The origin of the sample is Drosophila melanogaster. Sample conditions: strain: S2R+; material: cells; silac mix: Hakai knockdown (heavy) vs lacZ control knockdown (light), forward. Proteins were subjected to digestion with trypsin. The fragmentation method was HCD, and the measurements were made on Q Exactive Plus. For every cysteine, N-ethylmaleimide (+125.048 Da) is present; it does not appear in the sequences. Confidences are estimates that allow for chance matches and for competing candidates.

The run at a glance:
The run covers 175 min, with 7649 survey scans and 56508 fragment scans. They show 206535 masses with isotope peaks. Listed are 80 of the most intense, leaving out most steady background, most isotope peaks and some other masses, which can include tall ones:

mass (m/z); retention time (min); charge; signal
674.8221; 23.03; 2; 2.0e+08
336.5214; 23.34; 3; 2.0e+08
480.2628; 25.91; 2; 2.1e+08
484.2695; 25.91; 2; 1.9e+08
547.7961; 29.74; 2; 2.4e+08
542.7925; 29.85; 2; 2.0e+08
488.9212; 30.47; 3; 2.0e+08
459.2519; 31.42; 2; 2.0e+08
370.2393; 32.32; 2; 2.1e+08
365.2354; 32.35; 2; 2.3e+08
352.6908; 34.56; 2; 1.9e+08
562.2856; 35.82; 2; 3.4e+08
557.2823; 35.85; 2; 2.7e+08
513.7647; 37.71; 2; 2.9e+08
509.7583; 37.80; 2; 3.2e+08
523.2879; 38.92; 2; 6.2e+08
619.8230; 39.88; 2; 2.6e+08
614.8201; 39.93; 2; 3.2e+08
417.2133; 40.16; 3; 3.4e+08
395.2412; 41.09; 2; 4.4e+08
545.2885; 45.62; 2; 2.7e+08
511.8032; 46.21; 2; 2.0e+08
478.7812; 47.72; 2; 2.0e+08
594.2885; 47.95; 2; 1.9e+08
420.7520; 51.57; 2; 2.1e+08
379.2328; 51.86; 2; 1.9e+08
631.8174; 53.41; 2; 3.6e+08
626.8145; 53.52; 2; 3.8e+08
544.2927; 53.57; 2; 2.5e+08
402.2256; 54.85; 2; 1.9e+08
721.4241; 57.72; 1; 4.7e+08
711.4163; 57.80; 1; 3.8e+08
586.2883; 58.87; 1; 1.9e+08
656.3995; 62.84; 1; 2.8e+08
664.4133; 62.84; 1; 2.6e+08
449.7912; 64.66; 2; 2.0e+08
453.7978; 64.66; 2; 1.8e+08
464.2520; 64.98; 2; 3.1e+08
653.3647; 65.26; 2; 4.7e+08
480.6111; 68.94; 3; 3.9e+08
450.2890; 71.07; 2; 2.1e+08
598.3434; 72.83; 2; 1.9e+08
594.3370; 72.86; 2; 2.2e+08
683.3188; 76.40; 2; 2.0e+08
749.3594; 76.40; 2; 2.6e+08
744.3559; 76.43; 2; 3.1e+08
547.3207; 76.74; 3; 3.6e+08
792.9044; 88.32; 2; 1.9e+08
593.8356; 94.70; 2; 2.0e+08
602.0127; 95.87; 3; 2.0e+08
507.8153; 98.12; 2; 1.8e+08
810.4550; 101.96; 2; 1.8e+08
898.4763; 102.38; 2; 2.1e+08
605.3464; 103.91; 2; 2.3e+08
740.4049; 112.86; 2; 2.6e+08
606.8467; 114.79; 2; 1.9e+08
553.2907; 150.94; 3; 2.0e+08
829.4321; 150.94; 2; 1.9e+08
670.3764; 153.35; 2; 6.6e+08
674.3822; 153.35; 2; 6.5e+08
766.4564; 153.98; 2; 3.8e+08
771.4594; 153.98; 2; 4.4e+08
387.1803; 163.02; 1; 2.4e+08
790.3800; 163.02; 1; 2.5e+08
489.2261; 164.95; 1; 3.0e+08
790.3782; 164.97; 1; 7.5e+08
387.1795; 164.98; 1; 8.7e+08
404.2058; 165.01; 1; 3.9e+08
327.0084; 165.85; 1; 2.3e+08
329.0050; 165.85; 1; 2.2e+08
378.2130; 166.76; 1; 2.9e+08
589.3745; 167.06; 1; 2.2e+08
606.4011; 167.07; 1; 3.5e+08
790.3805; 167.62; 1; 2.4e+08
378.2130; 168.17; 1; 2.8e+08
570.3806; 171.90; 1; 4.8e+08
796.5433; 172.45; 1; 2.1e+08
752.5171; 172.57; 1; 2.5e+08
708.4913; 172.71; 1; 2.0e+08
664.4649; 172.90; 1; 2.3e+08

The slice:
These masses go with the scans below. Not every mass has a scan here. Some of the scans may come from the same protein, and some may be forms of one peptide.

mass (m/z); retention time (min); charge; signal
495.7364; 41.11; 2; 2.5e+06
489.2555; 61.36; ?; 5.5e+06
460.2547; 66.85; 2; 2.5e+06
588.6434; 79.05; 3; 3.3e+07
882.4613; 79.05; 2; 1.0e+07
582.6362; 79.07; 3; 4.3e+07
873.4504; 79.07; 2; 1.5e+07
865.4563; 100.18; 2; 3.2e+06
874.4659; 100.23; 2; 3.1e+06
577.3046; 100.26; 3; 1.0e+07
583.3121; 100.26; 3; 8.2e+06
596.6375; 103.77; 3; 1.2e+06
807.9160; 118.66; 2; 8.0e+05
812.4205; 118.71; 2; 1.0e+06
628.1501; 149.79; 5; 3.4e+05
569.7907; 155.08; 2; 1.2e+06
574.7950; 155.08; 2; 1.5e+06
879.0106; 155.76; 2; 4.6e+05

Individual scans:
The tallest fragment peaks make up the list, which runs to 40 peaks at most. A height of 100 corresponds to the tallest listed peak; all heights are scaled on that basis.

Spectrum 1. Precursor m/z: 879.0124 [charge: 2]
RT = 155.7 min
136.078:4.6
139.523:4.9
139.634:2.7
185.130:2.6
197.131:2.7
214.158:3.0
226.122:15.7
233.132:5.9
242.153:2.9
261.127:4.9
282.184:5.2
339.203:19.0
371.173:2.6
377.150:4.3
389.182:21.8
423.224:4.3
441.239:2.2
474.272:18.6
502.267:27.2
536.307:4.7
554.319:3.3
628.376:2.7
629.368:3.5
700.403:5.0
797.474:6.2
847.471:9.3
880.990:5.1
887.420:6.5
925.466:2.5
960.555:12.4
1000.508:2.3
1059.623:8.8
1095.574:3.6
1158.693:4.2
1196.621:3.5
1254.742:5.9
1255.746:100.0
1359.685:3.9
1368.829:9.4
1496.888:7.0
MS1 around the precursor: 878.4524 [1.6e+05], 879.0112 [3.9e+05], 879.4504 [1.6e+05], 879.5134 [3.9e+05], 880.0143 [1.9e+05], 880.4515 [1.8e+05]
Fragment annotation: -
What it could be: no peptide assigned

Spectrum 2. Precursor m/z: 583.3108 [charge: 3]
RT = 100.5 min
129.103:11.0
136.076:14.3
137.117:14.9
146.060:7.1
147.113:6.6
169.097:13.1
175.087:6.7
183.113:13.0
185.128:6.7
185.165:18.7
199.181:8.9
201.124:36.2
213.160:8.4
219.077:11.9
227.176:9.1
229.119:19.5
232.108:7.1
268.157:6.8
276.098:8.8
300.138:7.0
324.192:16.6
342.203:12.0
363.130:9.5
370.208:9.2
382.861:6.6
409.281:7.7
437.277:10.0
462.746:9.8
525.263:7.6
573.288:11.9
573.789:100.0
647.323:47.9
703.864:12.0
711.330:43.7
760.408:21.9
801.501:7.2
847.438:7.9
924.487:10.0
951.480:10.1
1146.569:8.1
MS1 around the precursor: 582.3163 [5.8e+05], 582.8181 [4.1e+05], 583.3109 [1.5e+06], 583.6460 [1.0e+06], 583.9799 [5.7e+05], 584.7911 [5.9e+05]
Fragment annotation:
573.789,y10++
647.323,y11++
711.330,y6+
201.124,a2+
760.408,y13++
229.119,b2+
185.165,internal VL-CO
324.192,b3-H2O+
169.097,internal PA
342.203,b3+
703.864,y12++
437.277,b4-H2O+
370.208,y3+
227.176,internal LL
199.181,internal LL-CO
213.160,internal VL
1146.569,y10+
847.438,y7+
525.263,y9++
300.138,internal PAM
268.157,internal MK[Label:13C(6)15N(2)]
185.128,y1+
What it could be:
1. EVLLFPAMK[Label:13C(6)15N(2)]PEDANR[Label:13C(6)15N(4)] | high

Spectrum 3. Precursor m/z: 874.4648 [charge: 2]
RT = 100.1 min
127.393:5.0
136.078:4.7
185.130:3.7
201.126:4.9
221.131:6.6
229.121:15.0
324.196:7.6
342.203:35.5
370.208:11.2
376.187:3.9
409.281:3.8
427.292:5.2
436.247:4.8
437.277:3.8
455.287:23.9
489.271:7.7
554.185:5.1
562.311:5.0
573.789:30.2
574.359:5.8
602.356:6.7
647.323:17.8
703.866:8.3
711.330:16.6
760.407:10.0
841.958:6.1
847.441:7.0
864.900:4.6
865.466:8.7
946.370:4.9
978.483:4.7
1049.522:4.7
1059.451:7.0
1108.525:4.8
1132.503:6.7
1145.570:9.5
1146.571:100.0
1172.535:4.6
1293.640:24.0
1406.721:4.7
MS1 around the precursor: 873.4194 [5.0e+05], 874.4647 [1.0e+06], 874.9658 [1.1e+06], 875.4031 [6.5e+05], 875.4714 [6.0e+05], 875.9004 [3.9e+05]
Same neutral mass as scan 2, at another charge and at about the same time. Shared peaks include that scan's y3+, y6+, y7+, y10+, y10++, y11++, y12++ and y13++.
Fragment annotation:
1146.571,y10+
342.203,b3+
573.789,y10++
1293.640,y11+
455.287,b4+
647.323,y11++
711.330,y6+
229.121,b2+
370.208,y3+
760.407,y13++
703.866,y12++
324.196,b3-H2O+
847.441,y7+
602.356,b5+
574.359,a5+
427.292,a4+
201.126,a2+
436.247,internal PAMK[Label:13C(6)15N(2)]
1406.721,y12+
1049.522,y9+
978.483,y8+
437.277,b4-H2O+
185.130,y1+
What it could be:
1. EVLLFPAMK[Label:13C(6)15N(2)]PEDANR[Label:13C(6)15N(4)] | high

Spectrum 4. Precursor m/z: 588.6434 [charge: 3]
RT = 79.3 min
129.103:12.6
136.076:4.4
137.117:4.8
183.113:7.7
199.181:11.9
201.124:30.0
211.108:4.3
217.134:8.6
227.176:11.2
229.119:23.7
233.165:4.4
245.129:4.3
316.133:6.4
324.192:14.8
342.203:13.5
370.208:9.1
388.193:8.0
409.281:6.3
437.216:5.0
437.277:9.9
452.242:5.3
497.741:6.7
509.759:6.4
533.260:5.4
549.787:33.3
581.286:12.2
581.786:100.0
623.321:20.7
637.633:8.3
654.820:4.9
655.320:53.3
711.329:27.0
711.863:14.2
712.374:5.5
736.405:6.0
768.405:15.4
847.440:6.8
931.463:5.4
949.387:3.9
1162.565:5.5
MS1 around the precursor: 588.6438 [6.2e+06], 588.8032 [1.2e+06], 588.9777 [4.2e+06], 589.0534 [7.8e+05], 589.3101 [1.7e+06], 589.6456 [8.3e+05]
Compared with scan 3, this peptide measures about 15.99 Da heavier. Recurring here: scan 3's b2+, b3+, y3+, y6+ and y7+. Shifted by that mass, divided by the ion's charge: scan 3's y10+ to 1162.565, y10++ to 581.786, y11++ to 655.320, y12++ to 711.863, y13++ to 768.405.
Fragment annotation:
581.786,y10++
655.320,y11++
549.787,y10-CH4SO++
201.124,a2+
711.329,y6+
229.119,b2+
623.321,y11-CH4SO++
768.405,y13++
324.192,b3-H2O+
711.863,y12++
342.203,b3+
199.181,internal LL-CO
227.176,internal LL
437.277,b4-H2O+
370.208,y3+
217.134,internal FP-CO
847.440,y7+
497.741,y8++
316.133,internal PAM[Oxidation]
736.405,y13-CH4SO++
1162.565,y10+
533.260,y9++
452.242,internal PAM[Oxidation]K[Label:13C(6)15N(2)]
245.129,internal FP
211.108,b2-H2O+
What it could be:
1. EVLLFPAM[Oxidation]K[Label:13C(6)15N(2)]PEDANR[Label:13C(6)15N(4)] | high

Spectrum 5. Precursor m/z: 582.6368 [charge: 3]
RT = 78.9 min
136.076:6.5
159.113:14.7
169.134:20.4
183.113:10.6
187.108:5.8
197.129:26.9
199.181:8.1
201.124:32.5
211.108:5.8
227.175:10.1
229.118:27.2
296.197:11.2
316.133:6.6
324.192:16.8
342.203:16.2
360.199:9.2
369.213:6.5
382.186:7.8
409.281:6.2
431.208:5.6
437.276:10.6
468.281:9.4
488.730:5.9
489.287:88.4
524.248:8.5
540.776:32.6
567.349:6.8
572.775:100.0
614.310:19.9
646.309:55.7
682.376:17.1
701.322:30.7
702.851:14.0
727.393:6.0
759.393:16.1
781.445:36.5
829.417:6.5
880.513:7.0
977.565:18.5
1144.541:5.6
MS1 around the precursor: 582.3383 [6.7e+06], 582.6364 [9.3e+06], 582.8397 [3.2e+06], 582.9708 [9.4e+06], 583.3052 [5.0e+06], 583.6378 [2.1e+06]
Against scan 4, this peptide measures about 18.02 Da lighter. Recurring here: scan 4's b2+ and b3+. Moved by the same mass, divided by the ion's charge: scan 4's y7+ to 829.417, y8++ to 488.730, y9++ to 524.248, y10+ to 1144.541, y10++ to 572.775.
Fragment annotation:
572.775,y10++
646.309,y11++
540.776,y10-CH4SO++
201.124,a2+
701.322,y6+
229.118,b2+
614.310,y11-CH4SO++
324.192,b3-H2O+
342.203,b3+
759.393,y13++
702.851,y12++
437.276,b4-H2O+
227.175,internal LL
360.199,y3+
524.248,y9++
199.181,internal LL-CO
316.133,internal PAM[Oxidation]
829.417,y7+
727.393,y13-CH4SO++
488.730,y8++
211.108,b2-H2O+
1144.541,y10+
What it could be:
1. EVLLFPAM[Oxidation]KPEDANR | high

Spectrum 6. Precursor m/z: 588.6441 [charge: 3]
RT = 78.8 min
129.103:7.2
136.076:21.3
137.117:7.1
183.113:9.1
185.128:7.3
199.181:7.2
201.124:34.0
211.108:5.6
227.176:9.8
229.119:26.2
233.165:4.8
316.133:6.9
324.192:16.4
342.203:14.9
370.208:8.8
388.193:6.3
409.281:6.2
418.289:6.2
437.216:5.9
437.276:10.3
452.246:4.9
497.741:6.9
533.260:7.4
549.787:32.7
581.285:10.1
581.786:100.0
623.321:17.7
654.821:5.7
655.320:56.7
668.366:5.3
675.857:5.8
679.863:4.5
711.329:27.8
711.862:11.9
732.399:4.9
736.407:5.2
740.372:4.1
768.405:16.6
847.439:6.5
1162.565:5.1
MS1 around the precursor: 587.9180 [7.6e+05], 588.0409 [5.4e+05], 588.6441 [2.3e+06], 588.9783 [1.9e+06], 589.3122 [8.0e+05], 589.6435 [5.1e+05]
The same precursor as scan 4 and at about the same time. The peaks in common include that scan's y7+, y8++, y9++, y10+, y10++, y11++, y12++ and y13++.
Fragment annotation:
581.786,y10++
655.320,y11++
201.124,a2+
549.787,y10-CH4SO++
711.329,y6+
229.119,b2+
623.321,y11-CH4SO++
768.405,y13++
324.192,b3-H2O+
342.203,b3+
711.862,y12++
437.276,b4-H2O+
227.176,internal LL
370.208,y3+
533.260,y9++
185.128,y1+
199.181,internal LL-CO
316.133,internal PAM[Oxidation]
497.741,y8++
847.439,y7+
211.108,b2-H2O+
736.407,y13-CH4SO++
1162.565,y10+
679.863,y12-CH4SO++
What it could be:
1. EVLLFPAM[Oxidation]K[Label:13C(6)15N(2)]PEDANR[Label:13C(6)15N(4)] | high

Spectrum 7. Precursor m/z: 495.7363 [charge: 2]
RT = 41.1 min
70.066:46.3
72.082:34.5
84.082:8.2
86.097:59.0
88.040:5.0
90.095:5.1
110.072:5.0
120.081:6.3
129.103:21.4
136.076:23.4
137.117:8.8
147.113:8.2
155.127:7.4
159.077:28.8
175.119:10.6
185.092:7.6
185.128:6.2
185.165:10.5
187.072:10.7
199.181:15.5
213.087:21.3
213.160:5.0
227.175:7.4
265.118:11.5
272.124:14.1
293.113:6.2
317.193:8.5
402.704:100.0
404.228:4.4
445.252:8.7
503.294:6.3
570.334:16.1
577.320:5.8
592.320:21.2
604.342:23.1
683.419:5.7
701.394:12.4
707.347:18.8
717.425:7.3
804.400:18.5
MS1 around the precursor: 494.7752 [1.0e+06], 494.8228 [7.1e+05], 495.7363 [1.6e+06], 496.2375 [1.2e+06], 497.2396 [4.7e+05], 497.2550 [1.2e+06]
Fragment annotation:
402.704,y7++
70.066,P immonium
159.077,a2+
213.087,internal PD
592.320,y5+
707.347,y6+
804.400,y7+
187.072,b2+
175.119,y1+
445.252,y4+
317.193,y3+
185.092,internal PD-CO
120.081,F immonium
88.040,a1+
What it could be:
1. DAPDFQAAR | high

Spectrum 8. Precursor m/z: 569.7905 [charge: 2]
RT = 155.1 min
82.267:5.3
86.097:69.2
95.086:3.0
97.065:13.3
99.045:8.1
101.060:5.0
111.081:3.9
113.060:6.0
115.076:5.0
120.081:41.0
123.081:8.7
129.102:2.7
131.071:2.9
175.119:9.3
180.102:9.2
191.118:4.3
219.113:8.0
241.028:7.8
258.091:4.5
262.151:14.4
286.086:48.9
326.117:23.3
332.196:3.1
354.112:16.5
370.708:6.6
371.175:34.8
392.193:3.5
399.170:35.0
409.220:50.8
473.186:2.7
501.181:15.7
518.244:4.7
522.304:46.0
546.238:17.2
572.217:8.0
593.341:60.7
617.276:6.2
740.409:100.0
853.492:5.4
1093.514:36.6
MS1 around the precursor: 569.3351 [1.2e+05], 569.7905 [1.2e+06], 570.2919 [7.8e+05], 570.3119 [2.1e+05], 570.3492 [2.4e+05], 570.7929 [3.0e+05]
Fragment annotation:
740.409,y6+
86.097,L/I immonium
593.341,y5+
409.220,y3+
286.086,b2+
522.304,y4+
120.081,F immonium
399.170,b3+
371.175,a3+
546.238,b4+
262.151,y2+
175.119,y1+
219.113,internal FA
370.708,y6++
617.276,b5+
853.492,y7+
518.244,a4+
258.091,a2+
191.118,internal FA-CO
392.193,y3-NH3+
332.196,internal IFA
What it could be:
1. CGIFAIFSR | high

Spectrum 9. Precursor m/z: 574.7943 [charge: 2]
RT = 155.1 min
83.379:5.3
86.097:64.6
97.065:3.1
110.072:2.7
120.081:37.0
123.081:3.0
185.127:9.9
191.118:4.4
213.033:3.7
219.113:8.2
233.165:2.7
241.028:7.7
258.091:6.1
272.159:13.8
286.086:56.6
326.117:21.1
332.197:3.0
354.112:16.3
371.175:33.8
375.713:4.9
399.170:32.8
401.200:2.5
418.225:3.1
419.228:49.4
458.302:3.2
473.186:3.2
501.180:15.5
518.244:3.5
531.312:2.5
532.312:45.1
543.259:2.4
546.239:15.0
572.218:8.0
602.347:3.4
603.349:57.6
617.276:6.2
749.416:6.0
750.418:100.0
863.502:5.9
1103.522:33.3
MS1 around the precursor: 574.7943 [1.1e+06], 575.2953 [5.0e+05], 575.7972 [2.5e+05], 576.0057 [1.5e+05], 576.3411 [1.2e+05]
Against scan 8, the neutral mass is about 10.01 Da heavier. Recurring here: scan 8's b2+, b3+, b4+ and b5+. Shifted by that mass: that scan's y1+ to 185.127, y2+ to 272.159, y3+ to 419.228, y4+ to 532.312, y5+ to 603.349.
Fragment annotation:
750.418,y6+
86.097,L/I immonium
603.349,y5+
286.086,b2+
419.228,y3+
532.312,y4+
120.081,F immonium
371.175,a3+
399.170,b3+
546.239,b4+
272.159,y2+
185.127,y1+
219.113,internal FA
617.276,b5+
258.091,a2+
863.502,y7+
375.713,y6++
191.118,internal FA-CO
518.244,a4+
332.197,internal IFA
What it could be:
1. CGIFAIFSR[Label:13C(6)15N(4)] | high

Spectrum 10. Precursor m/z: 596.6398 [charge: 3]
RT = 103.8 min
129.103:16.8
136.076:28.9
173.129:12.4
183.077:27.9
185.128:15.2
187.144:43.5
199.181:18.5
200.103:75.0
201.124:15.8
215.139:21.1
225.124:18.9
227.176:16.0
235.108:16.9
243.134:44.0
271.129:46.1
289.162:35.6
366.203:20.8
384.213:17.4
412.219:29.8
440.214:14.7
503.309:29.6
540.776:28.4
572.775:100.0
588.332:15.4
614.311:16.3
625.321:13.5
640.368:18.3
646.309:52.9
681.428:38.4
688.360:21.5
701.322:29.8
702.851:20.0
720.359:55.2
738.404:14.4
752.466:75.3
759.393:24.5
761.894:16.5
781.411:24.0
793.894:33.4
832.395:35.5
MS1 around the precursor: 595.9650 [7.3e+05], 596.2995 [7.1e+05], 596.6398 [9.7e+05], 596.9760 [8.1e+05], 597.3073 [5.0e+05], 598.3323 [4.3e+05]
Fragment annotation:
572.775,y10++
646.309,y11++
271.129,b2+
243.134,a2+
289.162,y2+
701.322,y6+
540.776,y10-CH4SO++
759.393,y13++
366.203,b3-H2O+
702.851,y12++
384.213,b3+
614.311,y11-CH4SO++
What it could be:
1. [Acetyl]-EVLLFPAM[Oxidation]KPEDANR | very low

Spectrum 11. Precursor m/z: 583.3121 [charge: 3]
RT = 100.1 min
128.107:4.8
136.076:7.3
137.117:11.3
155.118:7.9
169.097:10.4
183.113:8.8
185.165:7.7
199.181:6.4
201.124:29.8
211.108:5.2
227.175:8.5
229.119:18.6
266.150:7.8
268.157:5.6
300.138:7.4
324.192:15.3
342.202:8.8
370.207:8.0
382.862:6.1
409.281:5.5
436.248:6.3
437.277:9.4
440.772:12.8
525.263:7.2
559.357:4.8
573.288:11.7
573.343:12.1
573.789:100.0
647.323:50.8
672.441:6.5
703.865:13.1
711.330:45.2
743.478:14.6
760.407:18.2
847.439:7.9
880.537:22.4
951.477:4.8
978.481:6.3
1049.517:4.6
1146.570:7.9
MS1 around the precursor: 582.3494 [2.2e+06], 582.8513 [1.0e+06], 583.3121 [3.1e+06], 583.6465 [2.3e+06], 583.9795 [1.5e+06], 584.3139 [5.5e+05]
The same neutral mass as scan 3, in a different charge state and at about the same time. Recurring here: that scan's y7+, y8+, y9+, y10+, y10++, y11++, y12++ and y13++.
Fragment annotation:
573.789,y10++
647.323,y11++
711.330,y6+
201.124,a2+
229.119,b2+
760.407,y13++
324.192,b3-H2O+
703.865,y12++
169.097,internal PA
437.277,b4-H2O+
342.202,b3+
227.175,internal LL
370.207,y3+
847.439,y7+
1146.570,y10+
300.138,internal PAM
525.263,y9++
199.181,internal LL-CO
436.248,internal PAMK[Label:13C(6)15N(2)]
978.481,y8+
268.157,internal MK[Label:13C(6)15N(2)]
211.108,b2-H2O+
1049.517,y9+
What it could be:
1. EVLLFPAMK[Label:13C(6)15N(2)]PEDANR[Label:13C(6)15N(4)] | high

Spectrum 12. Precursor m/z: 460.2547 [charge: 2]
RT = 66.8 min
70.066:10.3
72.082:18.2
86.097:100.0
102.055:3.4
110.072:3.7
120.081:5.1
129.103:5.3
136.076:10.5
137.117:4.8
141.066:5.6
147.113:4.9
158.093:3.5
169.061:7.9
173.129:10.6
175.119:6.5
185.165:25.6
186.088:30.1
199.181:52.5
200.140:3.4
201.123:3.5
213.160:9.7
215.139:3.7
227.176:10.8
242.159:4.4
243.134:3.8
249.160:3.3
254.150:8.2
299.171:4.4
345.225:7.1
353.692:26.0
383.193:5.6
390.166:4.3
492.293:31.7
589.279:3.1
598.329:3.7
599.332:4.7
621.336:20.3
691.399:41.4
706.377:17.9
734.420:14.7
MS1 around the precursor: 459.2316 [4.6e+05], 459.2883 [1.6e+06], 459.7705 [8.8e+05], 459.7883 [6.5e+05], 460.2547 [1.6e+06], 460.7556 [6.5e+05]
Fragment annotation:
86.097,L/I immonium
492.293,y4+
186.088,b2+
621.336,y5+
72.082,V immonium
734.420,y6+
169.061,b2-NH3+
345.225,y3+
175.119,y1+
120.081,F immonium
299.171,b3+
243.134,internal LE
215.139,internal LE-CO
158.093,a2+
102.055,E immonium
What it could be:
1. ANLEFAVR | high

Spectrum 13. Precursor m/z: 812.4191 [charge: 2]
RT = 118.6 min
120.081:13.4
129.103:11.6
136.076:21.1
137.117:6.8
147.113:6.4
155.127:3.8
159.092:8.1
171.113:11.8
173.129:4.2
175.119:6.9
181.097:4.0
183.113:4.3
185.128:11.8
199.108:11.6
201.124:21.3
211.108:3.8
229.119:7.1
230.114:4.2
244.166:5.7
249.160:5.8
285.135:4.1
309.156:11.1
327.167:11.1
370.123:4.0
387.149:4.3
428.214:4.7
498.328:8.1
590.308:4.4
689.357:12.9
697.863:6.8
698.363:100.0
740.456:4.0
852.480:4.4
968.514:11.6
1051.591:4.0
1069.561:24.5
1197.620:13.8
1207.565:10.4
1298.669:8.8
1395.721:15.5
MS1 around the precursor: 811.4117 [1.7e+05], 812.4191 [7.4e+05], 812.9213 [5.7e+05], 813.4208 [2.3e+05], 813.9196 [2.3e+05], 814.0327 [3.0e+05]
Fragment annotation:
698.363,y11++
1069.561,y8+
201.124,a2+
1395.721,y11+
1197.620,y9+
689.357,y11-H2O++
185.128,y1+
171.113,internal PT-CO
199.108,internal PT
968.514,y7+
327.167,internal PTQ
309.156,internal PTQ-H2O
1298.669,y10+
498.328,y4+
229.119,b2+
428.214,internal PTQT
590.308,y9-H2O++
230.114,internal TQ
740.456,y6+
181.097,internal PT-H2O
211.108,b2-H2O+
What it could be:
1. EVPTQTCELSLLR[Label:13C(6)15N(4)] | high

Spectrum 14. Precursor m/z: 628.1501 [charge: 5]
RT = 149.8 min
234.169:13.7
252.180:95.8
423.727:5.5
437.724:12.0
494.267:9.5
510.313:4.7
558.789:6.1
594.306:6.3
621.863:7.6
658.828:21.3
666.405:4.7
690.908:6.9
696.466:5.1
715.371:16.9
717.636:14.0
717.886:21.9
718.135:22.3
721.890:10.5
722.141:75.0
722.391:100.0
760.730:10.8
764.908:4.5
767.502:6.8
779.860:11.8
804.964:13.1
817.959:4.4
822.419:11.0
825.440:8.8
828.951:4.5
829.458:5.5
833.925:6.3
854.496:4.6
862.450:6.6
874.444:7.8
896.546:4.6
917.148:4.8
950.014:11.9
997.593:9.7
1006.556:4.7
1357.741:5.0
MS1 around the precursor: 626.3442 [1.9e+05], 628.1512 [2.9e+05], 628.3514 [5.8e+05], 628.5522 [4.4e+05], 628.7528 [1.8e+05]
Fragment annotation: -
What it could be: no peptide assigned

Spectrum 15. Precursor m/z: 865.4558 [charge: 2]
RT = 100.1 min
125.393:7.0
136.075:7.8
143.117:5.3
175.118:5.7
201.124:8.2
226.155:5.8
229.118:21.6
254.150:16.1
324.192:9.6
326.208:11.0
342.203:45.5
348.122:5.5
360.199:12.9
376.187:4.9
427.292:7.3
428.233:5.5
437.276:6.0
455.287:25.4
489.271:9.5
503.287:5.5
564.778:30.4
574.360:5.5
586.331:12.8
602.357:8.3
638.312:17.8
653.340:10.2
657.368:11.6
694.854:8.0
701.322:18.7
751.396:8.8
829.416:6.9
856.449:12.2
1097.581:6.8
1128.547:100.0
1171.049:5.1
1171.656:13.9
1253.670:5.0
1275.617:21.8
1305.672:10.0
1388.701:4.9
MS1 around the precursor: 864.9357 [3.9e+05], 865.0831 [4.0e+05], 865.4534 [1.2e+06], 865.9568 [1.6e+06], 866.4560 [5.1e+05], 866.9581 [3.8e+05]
Against scan 5, this peptide measures about 15.99 Da lighter. The peaks in common include that scan's b2+, b3+, y3+, y6+ and y7+. Shifted by that mass, divided by the ion's charge: scan 5's y10+ to 1128.547, y10++ to 564.778, y11++ to 638.312, y12++ to 694.854, y13++ to 751.396.
Fragment annotation:
1128.547,y10+
342.203,b3+
564.778,y10++
455.287,b4+
1275.617,y11+
229.118,b2+
701.322,y6+
638.312,y11++
360.199,y3+
856.449,precursor-H2O++
324.192,b3-H2O+
751.396,y13++
602.357,b5+
201.124,a2+
694.854,y12++
427.292,a4+
829.416,y7+
437.276,b4-H2O+
226.155,internal KP
175.118,y1+
574.360,a5+
428.233,internal PAMK
1388.701,y12+
What it could be:
1. EVLLFPAMKPEDANR | high

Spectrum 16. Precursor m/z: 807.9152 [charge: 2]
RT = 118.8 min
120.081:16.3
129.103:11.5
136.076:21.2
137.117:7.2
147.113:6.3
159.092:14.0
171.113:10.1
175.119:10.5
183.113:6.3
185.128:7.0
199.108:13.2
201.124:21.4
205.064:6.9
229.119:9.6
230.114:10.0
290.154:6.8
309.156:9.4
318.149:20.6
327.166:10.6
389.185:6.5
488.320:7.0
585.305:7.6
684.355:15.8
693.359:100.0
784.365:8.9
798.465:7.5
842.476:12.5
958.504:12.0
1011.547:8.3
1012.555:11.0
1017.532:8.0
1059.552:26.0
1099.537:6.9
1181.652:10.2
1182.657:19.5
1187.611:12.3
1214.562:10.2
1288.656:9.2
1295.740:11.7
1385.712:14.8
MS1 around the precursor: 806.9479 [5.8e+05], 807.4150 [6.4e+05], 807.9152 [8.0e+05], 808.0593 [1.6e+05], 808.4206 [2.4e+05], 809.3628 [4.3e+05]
Fragment annotation:
693.359,y11++
1059.552,y8+
201.124,a2+
684.355,y11-H2O++
1385.712,y11+
199.108,internal PT
1187.611,y9+
958.504,y7+
327.166,internal PTQ
175.119,y1+
171.113,internal PT-CO
230.114,internal TQ
229.119,b2+
309.156,internal PTQ-H2O
1288.656,y10+
585.305,y9-H2O++
488.320,y4+
What it could be:
1. EVPTQTCELSLLR with an M+1 precursor | high

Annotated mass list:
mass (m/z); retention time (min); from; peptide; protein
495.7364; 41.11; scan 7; DAPDFQAAR; AsnS
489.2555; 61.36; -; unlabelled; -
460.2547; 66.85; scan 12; ANLEFAVR; AsnS
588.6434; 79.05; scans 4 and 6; EVLLFPAM[Oxidation]K[Label:13C(6)15N(2)]PEDANR[Label:13C(6)15N(4)]; LysRS
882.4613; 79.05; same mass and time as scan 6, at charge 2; EVLLFPAM[Oxidation]K[Label:13C(6)15N(2)]PEDANR[Label:13C(6)15N(4)]; LysRS
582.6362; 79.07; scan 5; EVLLFPAM[Oxidation]KPEDANR; LysRS
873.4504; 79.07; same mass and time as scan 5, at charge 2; EVLLFPAM[Oxidation]KPEDANR; LysRS
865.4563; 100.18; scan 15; EVLLFPAMKPEDANR; LysRS
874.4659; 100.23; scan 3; EVLLFPAMK[Label:13C(6)15N(2)]PEDANR[Label:13C(6)15N(4)]; LysRS
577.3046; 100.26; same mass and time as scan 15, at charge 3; EVLLFPAMKPEDANR; LysRS
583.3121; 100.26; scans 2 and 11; EVLLFPAMK[Label:13C(6)15N(2)]PEDANR[Label:13C(6)15N(4)]; LysRS
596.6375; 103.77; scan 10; [Acetyl]-EVLLFPAM[Oxidation]KPEDANR (only a guess); LysRS, if the peptide is right
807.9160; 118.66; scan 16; EVPTQTCELSLLR with an M+1 precursor; AsnS
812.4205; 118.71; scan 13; EVPTQTCELSLLR[Label:13C(6)15N(4)]; AsnS
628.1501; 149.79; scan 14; unlabelled; -
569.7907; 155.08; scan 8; CGIFAIFSR; AsnS
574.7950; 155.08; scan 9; CGIFAIFSR[Label:13C(6)15N(4)]; AsnS
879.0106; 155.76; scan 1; unlabelled; -

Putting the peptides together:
- Scans 7, 8, 9, 12, 13 and 16: 4 peptides of Asparagine synthetase [glutamine-hydrolyzing] (AsnS, Q7KTW9). These scans cover residues 2-10, 214-234 and 282-290 of its 558 residues.